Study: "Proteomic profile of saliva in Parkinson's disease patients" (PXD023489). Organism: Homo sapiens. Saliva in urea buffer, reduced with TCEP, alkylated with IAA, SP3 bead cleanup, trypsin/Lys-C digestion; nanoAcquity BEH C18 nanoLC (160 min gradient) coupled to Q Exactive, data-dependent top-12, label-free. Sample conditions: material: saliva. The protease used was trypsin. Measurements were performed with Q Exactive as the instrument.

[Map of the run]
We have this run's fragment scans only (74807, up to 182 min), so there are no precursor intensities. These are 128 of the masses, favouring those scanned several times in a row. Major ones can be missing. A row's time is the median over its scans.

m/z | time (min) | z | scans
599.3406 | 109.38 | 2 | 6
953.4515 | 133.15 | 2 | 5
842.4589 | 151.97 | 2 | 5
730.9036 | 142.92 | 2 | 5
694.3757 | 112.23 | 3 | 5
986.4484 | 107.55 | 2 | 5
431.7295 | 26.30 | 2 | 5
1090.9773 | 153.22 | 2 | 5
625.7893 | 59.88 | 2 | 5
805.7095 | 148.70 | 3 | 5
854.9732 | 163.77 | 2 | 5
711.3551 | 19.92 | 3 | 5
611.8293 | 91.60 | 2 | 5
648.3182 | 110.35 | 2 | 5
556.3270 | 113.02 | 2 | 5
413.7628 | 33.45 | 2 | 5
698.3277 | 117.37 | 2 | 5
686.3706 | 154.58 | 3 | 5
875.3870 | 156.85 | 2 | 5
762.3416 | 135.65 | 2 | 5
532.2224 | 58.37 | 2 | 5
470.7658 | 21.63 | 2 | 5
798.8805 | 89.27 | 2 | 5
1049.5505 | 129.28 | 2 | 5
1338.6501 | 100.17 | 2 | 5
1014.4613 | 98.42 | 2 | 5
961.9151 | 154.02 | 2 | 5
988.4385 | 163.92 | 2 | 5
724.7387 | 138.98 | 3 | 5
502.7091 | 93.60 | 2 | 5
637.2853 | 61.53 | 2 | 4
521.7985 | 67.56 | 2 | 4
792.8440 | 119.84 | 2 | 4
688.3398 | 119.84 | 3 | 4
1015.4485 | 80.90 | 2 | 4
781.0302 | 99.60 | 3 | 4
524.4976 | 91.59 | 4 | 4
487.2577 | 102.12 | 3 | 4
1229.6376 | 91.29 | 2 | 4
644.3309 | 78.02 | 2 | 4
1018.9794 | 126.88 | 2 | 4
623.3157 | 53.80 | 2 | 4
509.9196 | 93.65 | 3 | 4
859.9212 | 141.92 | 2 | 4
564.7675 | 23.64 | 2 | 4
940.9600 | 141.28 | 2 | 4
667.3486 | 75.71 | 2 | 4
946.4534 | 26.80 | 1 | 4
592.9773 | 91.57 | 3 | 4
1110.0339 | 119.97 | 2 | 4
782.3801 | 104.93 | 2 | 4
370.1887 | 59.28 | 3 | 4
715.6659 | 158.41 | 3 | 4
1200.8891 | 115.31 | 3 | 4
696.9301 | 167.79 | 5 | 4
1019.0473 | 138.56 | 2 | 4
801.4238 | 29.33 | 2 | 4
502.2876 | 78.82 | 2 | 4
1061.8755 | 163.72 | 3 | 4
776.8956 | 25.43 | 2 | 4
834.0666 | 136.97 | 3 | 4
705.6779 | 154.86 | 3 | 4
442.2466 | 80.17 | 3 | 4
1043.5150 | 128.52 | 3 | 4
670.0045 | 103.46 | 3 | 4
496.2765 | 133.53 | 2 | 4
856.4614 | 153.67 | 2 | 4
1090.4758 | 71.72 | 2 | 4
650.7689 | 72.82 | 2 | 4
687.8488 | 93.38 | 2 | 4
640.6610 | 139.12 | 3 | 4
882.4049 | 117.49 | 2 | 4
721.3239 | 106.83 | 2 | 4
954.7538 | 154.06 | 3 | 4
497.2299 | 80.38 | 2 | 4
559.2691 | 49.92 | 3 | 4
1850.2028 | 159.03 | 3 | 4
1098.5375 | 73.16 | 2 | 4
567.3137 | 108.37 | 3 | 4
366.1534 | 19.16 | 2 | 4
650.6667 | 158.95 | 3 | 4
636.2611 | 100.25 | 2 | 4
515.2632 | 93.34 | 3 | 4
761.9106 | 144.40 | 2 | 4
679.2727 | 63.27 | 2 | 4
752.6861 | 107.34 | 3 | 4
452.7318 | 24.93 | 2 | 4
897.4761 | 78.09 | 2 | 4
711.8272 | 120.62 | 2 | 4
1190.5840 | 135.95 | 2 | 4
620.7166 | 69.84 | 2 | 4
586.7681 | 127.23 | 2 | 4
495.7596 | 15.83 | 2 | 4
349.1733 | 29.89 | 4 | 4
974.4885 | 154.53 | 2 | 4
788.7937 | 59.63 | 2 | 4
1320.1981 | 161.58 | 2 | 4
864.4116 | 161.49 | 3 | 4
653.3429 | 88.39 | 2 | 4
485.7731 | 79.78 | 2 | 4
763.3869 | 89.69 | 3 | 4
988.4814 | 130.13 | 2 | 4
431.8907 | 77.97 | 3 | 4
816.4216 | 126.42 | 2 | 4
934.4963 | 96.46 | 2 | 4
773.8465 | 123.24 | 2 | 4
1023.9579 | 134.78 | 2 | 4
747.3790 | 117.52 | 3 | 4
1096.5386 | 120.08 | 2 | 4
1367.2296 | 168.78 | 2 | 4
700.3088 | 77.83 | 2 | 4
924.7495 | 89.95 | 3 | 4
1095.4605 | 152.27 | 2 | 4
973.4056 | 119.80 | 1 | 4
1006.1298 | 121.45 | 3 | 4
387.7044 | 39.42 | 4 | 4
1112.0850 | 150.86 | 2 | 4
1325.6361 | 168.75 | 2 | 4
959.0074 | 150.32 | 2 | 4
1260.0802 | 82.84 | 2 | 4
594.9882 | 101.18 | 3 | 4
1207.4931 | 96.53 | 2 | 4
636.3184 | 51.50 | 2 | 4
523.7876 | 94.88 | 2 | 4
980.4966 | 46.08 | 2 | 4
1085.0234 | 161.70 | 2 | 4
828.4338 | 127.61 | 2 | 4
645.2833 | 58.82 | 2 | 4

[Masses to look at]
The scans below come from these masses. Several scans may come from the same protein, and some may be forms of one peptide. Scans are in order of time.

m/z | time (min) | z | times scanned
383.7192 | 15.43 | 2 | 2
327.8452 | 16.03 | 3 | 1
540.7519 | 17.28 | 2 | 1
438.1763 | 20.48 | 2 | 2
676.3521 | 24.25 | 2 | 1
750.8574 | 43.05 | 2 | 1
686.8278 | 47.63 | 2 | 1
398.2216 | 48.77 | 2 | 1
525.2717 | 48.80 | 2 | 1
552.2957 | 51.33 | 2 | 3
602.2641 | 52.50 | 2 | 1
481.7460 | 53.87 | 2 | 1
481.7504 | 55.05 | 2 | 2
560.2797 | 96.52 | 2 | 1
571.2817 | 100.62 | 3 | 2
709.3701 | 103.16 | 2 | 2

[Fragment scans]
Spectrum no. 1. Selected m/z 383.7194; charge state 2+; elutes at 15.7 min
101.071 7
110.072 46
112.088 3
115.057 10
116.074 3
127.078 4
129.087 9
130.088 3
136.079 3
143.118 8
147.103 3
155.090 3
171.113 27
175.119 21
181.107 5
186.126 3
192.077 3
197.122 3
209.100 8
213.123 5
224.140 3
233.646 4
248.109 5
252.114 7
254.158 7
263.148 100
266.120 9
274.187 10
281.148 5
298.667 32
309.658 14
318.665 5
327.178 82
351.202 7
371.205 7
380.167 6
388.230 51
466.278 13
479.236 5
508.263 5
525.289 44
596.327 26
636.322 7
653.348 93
Ranking:
1. LGAHNVR - high, 99%
Fragment ions: 110.072 [imm H] | 112.088 [imm R-NH3] | 143.118 [a2] | 171.113 [b2] | 175.119 [y1] | 224.140 [b3-H2O] | 263.148 [y4++] | 274.187 [y2] | 298.667 [y5++] | 318.665 [y6-NH3++] | 327.178 [y6++] | 371.205 [y3-NH3] | 380.167 [int GAHN] | 388.230 [y3] | 508.263 [y4-NH3] | 525.289 [y4] | 596.327 [y5] | 636.322 [y6-NH3] | 653.348 [y6]

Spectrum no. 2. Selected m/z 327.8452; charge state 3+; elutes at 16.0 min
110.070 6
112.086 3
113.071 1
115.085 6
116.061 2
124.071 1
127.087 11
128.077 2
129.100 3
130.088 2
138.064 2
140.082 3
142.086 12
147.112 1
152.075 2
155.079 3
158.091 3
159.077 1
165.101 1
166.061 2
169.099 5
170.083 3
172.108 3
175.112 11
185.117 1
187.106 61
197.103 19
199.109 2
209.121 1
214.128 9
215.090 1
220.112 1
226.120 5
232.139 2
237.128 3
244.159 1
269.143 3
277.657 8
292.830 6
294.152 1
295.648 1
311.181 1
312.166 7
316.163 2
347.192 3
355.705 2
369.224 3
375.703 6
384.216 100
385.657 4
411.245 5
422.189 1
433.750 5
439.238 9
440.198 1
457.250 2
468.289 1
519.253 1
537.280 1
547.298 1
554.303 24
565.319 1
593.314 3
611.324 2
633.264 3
Ranking:
1. DVGRPQPGR - high, 99%
Fragment ions: 112.086 [imm R-NH3] | 127.087 [int PG-CO] | 155.079 [int PG] | 158.091 [y1-NH3] | 165.101 [y3++] | 187.106 [a2] | 214.128 [y2-H2O] | 226.120 [int PQ] | 232.139 [y2] | 269.143 [y5-NH3++] | 277.657 [y5++] | 311.181 [y3-H2O] | 312.166 [y3-NH3] | 347.192 [y6-NH3++] | 355.705 [y6++] | 384.216 [y7++] | 433.750 [y8++] | 439.238 [y4-H2O] | 457.250 [y4] | 537.280 [y5-NH3] | 554.303 [y5]

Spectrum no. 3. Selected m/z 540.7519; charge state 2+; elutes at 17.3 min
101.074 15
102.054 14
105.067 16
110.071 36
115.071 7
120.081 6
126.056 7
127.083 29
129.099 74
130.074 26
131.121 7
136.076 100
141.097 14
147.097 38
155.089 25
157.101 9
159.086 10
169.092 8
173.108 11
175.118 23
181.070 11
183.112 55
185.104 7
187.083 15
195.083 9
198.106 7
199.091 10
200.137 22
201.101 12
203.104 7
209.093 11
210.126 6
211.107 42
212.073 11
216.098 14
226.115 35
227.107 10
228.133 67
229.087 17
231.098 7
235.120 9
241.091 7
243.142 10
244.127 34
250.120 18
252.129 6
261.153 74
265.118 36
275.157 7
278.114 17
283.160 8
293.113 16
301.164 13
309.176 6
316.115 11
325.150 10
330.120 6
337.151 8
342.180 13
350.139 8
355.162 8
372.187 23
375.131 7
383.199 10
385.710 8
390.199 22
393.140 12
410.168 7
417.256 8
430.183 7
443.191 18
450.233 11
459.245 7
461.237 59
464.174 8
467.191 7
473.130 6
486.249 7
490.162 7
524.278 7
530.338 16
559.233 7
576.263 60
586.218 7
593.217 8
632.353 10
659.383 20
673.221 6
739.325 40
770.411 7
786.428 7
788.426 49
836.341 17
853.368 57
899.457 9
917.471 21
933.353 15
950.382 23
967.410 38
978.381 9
Ranking:
1. LNNYDAENK - high, 99%
Fragment ions: 102.054 [imm E] | 136.076 [imm Y] | 200.137 [a2] | 210.126 [b2-H2O] | 211.107 [b2-NH3] | 228.133 [b2] | 244.127 [y2-NH3] | 261.153 [y2] | 316.115 [int DAE] | 325.150 [b3-NH3] | 342.180 [b3] | 372.187 [y3-H2O] | 390.199 [y3] | 393.140 [int NYD] | 461.237 [y4] | 464.174 [int NYDA] | 559.233 [y5-NH3] | 576.263 [y5] | 739.325 [y6] | 836.341 [y7-NH3] | 853.368 [y7] | 950.382 [y8-NH3] | 967.410 [y8]

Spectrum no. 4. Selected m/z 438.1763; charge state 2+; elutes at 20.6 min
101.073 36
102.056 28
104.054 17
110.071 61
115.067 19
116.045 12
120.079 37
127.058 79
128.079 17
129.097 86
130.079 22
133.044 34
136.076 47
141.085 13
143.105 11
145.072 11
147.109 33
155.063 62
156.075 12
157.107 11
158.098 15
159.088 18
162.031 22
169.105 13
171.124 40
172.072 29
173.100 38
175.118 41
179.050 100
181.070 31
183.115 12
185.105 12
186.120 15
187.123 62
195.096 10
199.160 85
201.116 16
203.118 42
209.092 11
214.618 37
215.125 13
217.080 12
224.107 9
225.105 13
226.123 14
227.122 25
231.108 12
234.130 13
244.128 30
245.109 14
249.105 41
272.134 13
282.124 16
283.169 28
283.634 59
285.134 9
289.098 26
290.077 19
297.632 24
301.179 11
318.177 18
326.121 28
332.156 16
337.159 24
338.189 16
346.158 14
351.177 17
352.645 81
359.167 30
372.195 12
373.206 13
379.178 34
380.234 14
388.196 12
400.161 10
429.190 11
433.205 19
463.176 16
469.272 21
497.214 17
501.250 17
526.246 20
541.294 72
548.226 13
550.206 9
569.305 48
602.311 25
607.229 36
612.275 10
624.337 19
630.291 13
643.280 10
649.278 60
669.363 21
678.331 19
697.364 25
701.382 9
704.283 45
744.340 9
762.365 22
Ranking:
1. GNPGSHFC(+57.02) - high, 99%
Fragment ions: 110.071 [imm H] | 120.079 [imm F] | 133.044 [imm C(cam)] | 172.072 [b2] | 179.050 [y1] | 352.645 [y6++] | 463.176 [y3] | 550.206 [y4] | 607.229 [y5] | 704.283 [y6]

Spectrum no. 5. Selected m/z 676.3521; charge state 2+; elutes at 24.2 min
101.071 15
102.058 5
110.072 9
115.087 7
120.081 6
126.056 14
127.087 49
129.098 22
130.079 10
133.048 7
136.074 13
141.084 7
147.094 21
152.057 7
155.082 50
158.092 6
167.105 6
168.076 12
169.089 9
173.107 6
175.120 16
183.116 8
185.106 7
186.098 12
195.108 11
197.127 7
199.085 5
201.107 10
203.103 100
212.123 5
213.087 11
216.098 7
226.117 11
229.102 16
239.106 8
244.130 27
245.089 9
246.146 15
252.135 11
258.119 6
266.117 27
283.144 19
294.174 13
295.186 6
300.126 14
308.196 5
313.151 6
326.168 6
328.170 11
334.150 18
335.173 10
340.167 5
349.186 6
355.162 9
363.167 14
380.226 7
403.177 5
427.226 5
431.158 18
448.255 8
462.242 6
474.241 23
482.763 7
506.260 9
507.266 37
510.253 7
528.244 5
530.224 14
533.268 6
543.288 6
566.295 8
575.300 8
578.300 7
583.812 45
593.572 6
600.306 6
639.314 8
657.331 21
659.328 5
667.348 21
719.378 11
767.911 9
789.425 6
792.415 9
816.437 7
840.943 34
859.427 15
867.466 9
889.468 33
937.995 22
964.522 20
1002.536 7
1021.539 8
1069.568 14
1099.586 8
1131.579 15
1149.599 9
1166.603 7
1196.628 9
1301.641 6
Ranking: unassigned

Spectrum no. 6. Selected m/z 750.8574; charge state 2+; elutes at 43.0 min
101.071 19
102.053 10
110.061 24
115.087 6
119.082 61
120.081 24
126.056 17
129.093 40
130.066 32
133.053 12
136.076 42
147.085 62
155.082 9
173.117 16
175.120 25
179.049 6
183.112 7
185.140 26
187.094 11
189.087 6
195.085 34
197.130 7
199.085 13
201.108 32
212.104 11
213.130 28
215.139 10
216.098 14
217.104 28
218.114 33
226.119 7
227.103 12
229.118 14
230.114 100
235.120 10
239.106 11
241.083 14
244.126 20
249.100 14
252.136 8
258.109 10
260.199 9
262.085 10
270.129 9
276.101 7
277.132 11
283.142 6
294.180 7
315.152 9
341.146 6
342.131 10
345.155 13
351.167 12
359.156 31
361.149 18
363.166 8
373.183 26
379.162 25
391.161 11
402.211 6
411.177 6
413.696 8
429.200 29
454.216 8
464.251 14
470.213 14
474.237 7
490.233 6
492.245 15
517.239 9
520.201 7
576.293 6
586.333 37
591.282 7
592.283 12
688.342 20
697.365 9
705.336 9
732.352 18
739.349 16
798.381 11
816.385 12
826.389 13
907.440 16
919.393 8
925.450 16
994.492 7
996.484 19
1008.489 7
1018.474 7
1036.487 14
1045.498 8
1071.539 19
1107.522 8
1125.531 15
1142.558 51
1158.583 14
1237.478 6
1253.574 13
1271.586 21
Ranking:
1. TQEPTQQHFSVAQ - high, 99%
Fragment ions: 101.071 [imm Q] | 120.081 [imm F] | 212.104 [b2-H2O] | 218.114 [y2] | 230.114 [b2] | 341.146 [b3-H2O] | 342.131 [b3-NH3] | 359.156 [b3] | 592.283 [int PTQQH] | 688.342 [y6] | 739.349 [int PTQQHF] | 798.381 [y7-H2O] | 1045.498 [y9] | 1125.531 [y10-NH3] | 1142.558 [y10] | 1253.574 [y11-H2O] | 1271.586 [y11]

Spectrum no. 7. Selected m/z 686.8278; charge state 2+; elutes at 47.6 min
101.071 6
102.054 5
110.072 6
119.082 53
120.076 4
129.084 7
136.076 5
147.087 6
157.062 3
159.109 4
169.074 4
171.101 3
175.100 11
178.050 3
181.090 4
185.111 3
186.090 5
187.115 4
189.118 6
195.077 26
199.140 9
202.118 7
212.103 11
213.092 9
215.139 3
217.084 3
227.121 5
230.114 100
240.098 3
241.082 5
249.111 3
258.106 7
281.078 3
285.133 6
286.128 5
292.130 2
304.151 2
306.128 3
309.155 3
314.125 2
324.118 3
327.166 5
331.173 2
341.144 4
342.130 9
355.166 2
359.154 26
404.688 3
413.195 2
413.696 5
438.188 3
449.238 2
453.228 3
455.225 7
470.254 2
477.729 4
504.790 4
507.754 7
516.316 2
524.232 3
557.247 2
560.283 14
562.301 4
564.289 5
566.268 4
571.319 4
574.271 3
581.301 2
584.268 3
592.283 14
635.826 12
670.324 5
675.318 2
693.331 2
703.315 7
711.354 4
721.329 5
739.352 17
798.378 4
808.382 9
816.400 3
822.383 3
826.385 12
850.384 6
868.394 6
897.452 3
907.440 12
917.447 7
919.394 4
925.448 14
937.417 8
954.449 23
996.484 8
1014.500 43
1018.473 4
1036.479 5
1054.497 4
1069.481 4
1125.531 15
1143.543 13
Compared with scan 6, this peptide measures about 128.06 Da lighter. Shared peaks include scan 6's b2 and b3. Moved by the same mass: scan 6's y6 to 560.283 (y5 here), y9 to 917.447 (y8 here), y10 to 1014.500 (y9 here), y11 to 1143.543 (y10 here).
Ranking:
1. TQEPTQQHFSVA - fairly high, 90%
Fragment ions: 101.071 [imm Q] | 102.054 [imm E] | 110.072 [imm H] | 202.118 [a2] | 212.103 [b2-H2O] | 230.114 [b2] | 309.155 [int PTQ-H2O] | 327.166 [int PTQ] | 341.144 [b3-H2O] | 342.130 [b3-NH3] | 359.154 [b3] | 413.195 [int QHF] | 455.225 [int PTQQ] | 507.754 [y9++] | 560.283 [y5] | 592.283 [int PTQQH] | 670.324 [y6-H2O] | 739.352 [int PTQQHF] | 816.400 [y7] | 917.447 [y8] | 996.484 [y9-H2O] | 1014.500 [y9] | 1125.531 [y10-H2O] | 1143.543 [y10]

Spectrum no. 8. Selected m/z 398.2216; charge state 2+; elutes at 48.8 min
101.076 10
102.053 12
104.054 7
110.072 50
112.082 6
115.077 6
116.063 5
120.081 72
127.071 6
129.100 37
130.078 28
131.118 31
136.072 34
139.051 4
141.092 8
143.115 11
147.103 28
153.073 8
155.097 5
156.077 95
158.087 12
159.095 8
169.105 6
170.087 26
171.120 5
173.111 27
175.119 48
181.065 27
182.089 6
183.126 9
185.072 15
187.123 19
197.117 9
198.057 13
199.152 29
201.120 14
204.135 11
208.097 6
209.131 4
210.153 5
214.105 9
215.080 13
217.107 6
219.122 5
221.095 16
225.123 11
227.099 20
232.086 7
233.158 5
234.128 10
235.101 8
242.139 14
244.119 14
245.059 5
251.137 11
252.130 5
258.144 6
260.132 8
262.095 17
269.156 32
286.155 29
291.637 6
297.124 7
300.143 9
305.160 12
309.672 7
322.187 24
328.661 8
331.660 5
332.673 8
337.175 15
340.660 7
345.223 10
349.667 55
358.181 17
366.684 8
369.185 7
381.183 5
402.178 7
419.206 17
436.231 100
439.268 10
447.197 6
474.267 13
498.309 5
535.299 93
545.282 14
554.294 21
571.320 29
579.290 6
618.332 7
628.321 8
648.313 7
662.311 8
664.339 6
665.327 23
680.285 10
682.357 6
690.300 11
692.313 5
Ranking:
1. LQDGLLH - fairly high, 85%
2. another sequence or form - very low, 15%
Fragment ions: 110.072 [imm H] | 156.077 [y1] | 225.123 [b2-NH3] | 332.673 [y6-H2O++] | 439.268 [y4] | 554.294 [y5] | 664.339 [y6-H2O] | 665.327 [y6-NH3] | 682.357 [y6]

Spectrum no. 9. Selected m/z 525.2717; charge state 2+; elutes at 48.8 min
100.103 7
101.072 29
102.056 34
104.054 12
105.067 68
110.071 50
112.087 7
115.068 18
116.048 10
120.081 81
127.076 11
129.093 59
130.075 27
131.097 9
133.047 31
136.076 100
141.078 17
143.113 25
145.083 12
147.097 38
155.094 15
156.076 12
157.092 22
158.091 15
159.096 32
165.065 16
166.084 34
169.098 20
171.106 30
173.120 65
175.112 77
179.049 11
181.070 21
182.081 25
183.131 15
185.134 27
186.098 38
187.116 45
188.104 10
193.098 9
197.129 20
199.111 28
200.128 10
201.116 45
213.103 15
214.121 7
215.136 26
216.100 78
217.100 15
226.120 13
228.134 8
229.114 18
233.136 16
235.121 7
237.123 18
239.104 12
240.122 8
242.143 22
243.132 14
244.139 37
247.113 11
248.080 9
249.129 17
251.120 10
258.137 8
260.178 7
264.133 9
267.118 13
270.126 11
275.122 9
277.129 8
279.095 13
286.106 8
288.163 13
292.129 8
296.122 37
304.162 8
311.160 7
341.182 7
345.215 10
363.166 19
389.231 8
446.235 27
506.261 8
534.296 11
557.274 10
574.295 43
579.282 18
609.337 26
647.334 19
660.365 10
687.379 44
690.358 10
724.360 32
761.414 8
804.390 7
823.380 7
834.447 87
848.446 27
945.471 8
Ranking:
1. SQFLQAAER - high, 99%
Fragment ions: 101.072 [imm Q] | 102.056 [imm E] | 112.087 [imm R-NH3] | 120.081 [imm F] | 158.091 [y1-NH3] | 188.104 [a2] | 216.100 [b2] | 304.162 [y2] | 363.166 [b3] | 446.235 [y4] | 557.274 [y5-NH3] | 574.295 [y5] | 687.379 [y6] | 834.447 [y7] | 945.471 [y8-NH3]

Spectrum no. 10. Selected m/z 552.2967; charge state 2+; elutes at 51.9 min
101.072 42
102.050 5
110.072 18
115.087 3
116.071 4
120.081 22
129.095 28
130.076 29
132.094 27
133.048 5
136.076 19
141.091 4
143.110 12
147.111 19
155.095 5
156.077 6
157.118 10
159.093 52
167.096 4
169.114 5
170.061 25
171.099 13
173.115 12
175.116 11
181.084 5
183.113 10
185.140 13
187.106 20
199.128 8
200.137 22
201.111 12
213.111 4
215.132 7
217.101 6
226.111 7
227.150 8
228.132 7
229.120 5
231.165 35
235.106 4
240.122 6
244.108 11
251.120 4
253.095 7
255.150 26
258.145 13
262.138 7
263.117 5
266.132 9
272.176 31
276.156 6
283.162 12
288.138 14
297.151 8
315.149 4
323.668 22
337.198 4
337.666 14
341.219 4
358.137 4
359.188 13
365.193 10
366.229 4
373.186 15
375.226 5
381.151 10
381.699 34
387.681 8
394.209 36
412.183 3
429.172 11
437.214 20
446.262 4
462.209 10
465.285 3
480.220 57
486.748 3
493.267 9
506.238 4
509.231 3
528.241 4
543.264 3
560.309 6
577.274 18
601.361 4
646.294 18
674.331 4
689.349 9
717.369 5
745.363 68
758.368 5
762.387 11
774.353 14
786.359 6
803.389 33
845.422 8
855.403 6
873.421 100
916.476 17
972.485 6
Ranking:
1. VGAHDPPAQVL - high, 99%
Fragment ions: 101.072 [imm Q] | 110.072 [imm H] | 200.137 [a3] | 228.132 [b3] | 337.198 [a4] | 337.666 [b7++] | 341.219 [y3-H2O] | 365.193 [b4] | 373.186 [b8++] | 381.151 [int GAHD] | 394.209 [int PPAQ] | 437.214 [b9++] | 462.209 [b5-H2O] | 480.220 [b5] | 486.748 [b10++] | 577.274 [b6] | 674.331 [b7] | 717.369 [a8] | 745.363 [b8] | 845.422 [a9] | 855.403 [b9-H2O] | 873.421 [b9] | 972.485 [b10]

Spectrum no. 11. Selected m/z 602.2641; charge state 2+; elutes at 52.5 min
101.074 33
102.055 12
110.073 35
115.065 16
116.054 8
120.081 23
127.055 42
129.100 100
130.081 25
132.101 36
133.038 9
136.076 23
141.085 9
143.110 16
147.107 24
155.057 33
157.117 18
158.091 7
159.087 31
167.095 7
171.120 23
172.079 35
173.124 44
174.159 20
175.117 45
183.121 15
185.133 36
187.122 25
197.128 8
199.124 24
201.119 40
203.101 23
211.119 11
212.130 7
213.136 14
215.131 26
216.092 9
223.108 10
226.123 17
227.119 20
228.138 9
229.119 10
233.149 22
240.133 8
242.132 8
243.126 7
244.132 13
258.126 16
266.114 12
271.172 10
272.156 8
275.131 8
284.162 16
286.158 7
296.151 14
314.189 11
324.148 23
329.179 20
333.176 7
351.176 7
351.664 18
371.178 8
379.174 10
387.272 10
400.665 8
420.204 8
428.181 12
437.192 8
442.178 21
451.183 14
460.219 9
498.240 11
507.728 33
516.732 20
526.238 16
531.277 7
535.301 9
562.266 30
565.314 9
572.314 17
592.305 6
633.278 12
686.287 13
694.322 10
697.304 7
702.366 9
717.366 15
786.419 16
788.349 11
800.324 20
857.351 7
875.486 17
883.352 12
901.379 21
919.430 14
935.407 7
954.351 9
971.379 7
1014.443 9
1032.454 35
Against scan 4, the neutral mass is about 328.18 Da heavier. Moved by the same mass, divided by the ion's charge: scan 4's y5 to 935.407 (y9 here), y6 to 1032.454 (y10 here), y6++ to 516.732 (y10++ here).
Ranking:
1. GNPGSHFC(+57.02)GGTL - high, 99%
Fragment ions: 110.073 [imm H] | 120.081 [imm F] | 132.101 [y1] | 233.149 [y2] | 272.156 [y3-H2O] | 329.179 [y4-H2O] | 507.728 [y10-H2O++] | 516.732 [y10++] | 697.304 [b7] | 935.407 [y9] | 954.351 [b10-NH3] | 971.379 [b10] | 1014.443 [y10-H2O] | 1032.454 [y10]

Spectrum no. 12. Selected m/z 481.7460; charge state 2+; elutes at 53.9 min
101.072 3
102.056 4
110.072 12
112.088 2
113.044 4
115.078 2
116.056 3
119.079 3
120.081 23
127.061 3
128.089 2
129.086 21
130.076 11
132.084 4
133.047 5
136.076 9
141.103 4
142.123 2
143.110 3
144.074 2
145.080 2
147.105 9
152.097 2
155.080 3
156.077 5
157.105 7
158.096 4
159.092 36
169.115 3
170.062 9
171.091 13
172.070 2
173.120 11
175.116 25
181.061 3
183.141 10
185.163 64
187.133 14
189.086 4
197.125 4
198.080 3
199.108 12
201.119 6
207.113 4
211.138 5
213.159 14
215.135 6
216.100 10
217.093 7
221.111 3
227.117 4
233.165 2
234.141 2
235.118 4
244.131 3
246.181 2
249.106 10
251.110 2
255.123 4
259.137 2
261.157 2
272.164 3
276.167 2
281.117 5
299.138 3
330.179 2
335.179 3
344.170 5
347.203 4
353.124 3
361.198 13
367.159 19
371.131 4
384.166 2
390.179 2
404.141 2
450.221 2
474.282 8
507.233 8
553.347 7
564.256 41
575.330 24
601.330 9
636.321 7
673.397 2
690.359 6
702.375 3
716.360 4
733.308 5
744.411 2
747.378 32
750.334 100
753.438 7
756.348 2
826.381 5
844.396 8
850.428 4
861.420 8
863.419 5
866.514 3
Ranking:
1. VIWGC(+57.02)ATR - high, 99%
Fragment ions: 112.088 [imm R-NH3] | 159.092 [imm W] | 185.163 [a2] | 213.159 [b2] | 259.137 [y2-NH3] | 276.167 [y2] | 330.179 [y3-NH3] | 347.203 [y3] | 367.159 [y6-NH3++] | 404.141 [int WGC(+57.02)] | 507.233 [y4] | 564.256 [y5] | 733.308 [y6-NH3] | 750.334 [y6] | 863.419 [y7]

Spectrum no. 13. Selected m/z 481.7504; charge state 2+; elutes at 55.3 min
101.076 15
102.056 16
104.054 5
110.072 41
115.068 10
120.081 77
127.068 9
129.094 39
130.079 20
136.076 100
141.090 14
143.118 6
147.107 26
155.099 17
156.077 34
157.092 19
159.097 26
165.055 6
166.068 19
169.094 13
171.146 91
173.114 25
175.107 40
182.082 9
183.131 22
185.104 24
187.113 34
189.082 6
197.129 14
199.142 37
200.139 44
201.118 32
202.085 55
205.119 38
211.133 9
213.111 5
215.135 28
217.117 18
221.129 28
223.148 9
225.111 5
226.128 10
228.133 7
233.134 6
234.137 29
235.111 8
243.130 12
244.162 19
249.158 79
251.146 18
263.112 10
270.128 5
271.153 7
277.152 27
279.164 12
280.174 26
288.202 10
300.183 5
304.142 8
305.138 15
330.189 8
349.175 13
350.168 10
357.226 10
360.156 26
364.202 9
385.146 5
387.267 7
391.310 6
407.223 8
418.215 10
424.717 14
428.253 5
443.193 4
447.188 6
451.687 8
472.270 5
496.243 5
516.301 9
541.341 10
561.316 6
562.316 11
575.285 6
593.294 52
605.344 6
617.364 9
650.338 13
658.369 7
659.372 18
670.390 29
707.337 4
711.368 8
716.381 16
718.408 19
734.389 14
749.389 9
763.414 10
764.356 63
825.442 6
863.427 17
Ranking:
1. VVGNPFDSK - high, 99%
Fragment ions: 120.081 [imm F] | 171.146 [a2] | 199.142 [b2] | 217.117 [y2-NH3] | 349.175 [y3] | 360.156 [int PFD] | 447.188 [int PFDS] | 496.243 [y4] | 575.285 [y5-H2O] | 593.294 [y5] | 707.337 [y6] | 764.356 [y7] | 863.427 [y8]

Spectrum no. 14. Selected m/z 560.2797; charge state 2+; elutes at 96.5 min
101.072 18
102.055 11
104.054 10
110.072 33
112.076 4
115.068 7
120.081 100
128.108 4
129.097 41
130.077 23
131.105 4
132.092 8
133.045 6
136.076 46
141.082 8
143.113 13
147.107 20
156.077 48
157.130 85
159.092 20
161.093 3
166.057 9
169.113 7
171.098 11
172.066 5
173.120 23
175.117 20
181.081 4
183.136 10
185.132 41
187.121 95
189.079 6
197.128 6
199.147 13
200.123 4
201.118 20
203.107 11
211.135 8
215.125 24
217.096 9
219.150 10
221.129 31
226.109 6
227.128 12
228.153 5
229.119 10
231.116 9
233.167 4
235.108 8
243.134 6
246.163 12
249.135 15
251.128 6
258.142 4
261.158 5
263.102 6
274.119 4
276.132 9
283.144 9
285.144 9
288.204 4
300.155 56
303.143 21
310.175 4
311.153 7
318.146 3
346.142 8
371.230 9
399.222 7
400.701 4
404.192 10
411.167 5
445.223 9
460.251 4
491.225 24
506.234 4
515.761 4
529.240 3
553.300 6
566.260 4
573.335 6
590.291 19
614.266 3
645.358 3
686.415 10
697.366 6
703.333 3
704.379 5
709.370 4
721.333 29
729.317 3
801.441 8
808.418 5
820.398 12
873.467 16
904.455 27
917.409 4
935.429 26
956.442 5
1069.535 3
Ranking:
1. ALDVMVSTFH - high, 99%
Fragment ions: 104.054 [imm M] | 110.072 [imm H] | 120.081 [imm F] | 156.077 [y1] | 185.132 [b2] | 300.155 [b3] | 303.143 [y2] | 318.146 [int MVS] | 346.142 [int DVM] | 371.230 [a4] | 399.222 [b4] | 404.192 [y3] | 491.225 [y4] | 515.761 [y9-H2O++] | 590.291 [y5] | 703.333 [y6-H2O] | 721.333 [y6] | 820.398 [y7] | 917.409 [y8-H2O] | 935.429 [y8]

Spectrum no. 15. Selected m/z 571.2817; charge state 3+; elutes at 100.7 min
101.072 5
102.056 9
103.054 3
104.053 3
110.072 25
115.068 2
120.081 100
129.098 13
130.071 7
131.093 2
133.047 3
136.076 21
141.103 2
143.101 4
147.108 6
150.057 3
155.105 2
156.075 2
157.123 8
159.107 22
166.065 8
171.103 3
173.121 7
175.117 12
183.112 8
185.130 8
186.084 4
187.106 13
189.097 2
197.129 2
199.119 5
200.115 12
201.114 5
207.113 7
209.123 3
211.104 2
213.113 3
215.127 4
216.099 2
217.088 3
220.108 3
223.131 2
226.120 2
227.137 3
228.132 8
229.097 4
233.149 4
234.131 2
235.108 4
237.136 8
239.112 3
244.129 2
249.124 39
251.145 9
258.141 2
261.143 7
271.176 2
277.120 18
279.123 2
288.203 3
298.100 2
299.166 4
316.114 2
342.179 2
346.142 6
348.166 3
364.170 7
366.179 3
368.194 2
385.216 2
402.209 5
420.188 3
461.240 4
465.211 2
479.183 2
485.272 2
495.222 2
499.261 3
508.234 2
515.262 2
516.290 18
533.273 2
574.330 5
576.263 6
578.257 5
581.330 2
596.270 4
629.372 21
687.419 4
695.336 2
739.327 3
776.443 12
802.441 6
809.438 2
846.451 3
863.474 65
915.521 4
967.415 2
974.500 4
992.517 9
Against scan 3, the neutral mass is about 631.33 Da heavier. The peaks in common include that scan's y4, y5, y6 and y8.
Ranking:
1. SVAQVFLNNYDAENK - low, 60%
2. another sequence or form - low, 40%
Fragment ions: 101.072 [imm Q] | 102.056 [imm E] | 120.081 [imm F] | 136.076 [imm Y] | 187.106 [b2] | 244.129 [y2-NH3] | 258.141 [b3] | 316.114 [int DAE] | 342.179 [int LNN] | 368.194 [b4-H2O] | 461.240 [y4] | 485.272 [b5] | 576.263 [y5] | 739.327 [y6] | 967.415 [y8]

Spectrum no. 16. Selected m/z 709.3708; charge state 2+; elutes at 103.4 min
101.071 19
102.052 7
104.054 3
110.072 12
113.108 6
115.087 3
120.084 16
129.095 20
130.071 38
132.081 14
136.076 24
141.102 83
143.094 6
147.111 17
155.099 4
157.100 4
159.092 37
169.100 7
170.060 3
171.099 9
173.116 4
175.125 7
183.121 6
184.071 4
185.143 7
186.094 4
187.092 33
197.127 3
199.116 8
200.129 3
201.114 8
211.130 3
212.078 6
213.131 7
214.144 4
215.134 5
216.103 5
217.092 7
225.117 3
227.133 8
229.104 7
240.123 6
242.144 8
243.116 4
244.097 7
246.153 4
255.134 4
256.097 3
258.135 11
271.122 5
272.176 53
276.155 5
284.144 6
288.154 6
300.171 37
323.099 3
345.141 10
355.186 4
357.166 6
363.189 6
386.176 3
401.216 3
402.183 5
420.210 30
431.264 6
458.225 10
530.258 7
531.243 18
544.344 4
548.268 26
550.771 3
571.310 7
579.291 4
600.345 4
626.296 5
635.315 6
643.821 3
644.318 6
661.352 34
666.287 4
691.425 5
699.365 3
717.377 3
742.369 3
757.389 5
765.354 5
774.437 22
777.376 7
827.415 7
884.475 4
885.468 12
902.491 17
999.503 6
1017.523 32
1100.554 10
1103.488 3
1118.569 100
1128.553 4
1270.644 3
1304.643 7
Ranking:
1. LWTDQLLQGSEK - high, 99%
Fragment ions: 101.071 [imm Q] | 147.111 [y1] | 159.092 [imm W] | 272.176 [a2] | 276.155 [y2] | 300.171 [b2] | 345.141 [int TDQ] | 363.189 [y3] | 401.216 [b3] | 420.210 [y4] | 458.225 [int TDQL] | 530.258 [y5-H2O] | 531.243 [y5-NH3] | 548.268 [y5] | 626.296 [b5-H2O] | 643.821 [y11-H2O++] | 644.318 [y6-NH3] | 661.352 [y6] | 757.389 [b6] | 774.437 [y7] | 884.475 [y8-H2O] | 885.468 [y8-NH3] | 902.491 [y8] | 999.503 [y9-H2O] | 1017.523 [y9] | 1100.554 [y10-H2O] | 1118.569 [y10] | 1304.643 [y11]

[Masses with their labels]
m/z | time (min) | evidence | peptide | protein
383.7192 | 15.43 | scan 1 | LGAHNVR | PRTN3
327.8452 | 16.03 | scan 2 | DVGRPQPGR | TAGLN2
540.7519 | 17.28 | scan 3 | LNNYDAENK | PRTN3
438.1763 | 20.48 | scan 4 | GNPGSHFC(+57.02) | PRTN3
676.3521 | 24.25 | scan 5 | no label | -
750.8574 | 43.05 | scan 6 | TQEPTQQHFSVAQ | PRTN3
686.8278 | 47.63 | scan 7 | TQEPTQQHFSVA | PRTN3
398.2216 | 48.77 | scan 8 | LQDGLLH | TIMP1
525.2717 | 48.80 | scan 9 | SQFLQAAER | TAGLN2
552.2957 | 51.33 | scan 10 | VGAHDPPAQVL | PRTN3
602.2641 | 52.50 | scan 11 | GNPGSHFC(+57.02)GGTL | PRTN3
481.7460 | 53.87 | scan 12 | VIWGC(+57.02)ATR | PRTN3
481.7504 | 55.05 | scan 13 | VVGNPFDSK | ALDH2
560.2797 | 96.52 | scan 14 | ALDVMVSTFH | S100A4
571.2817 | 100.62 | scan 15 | SVAQVFLNNYDAENK (uncertain) | PRTN3, if the peptide is right
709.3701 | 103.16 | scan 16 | LWTDQLLQGSEK | TIMP1

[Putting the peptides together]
- Scans 1, 3, 4, 6, 7, 10, 11 and 12: 8 peptides of Myeloblastin (PRTN3, P24158). These scans cover residues 49-60, 85-104, 107-115, 160-170 and 220-227 of its 256 residues. Scan 15 may belong here too.
- Scans 2 and 9: 2 peptides of Transgelin-2 (TAGLN2, P37802). These scans cover residues 41-49 and 94-102 of its 199 residues.
- Scans 8 and 16: 2 peptides of Metalloproteinase inhibitor 1 (TIMP1, P01033). These scans cover residues 112-118 and 169-180 of its 207 residues.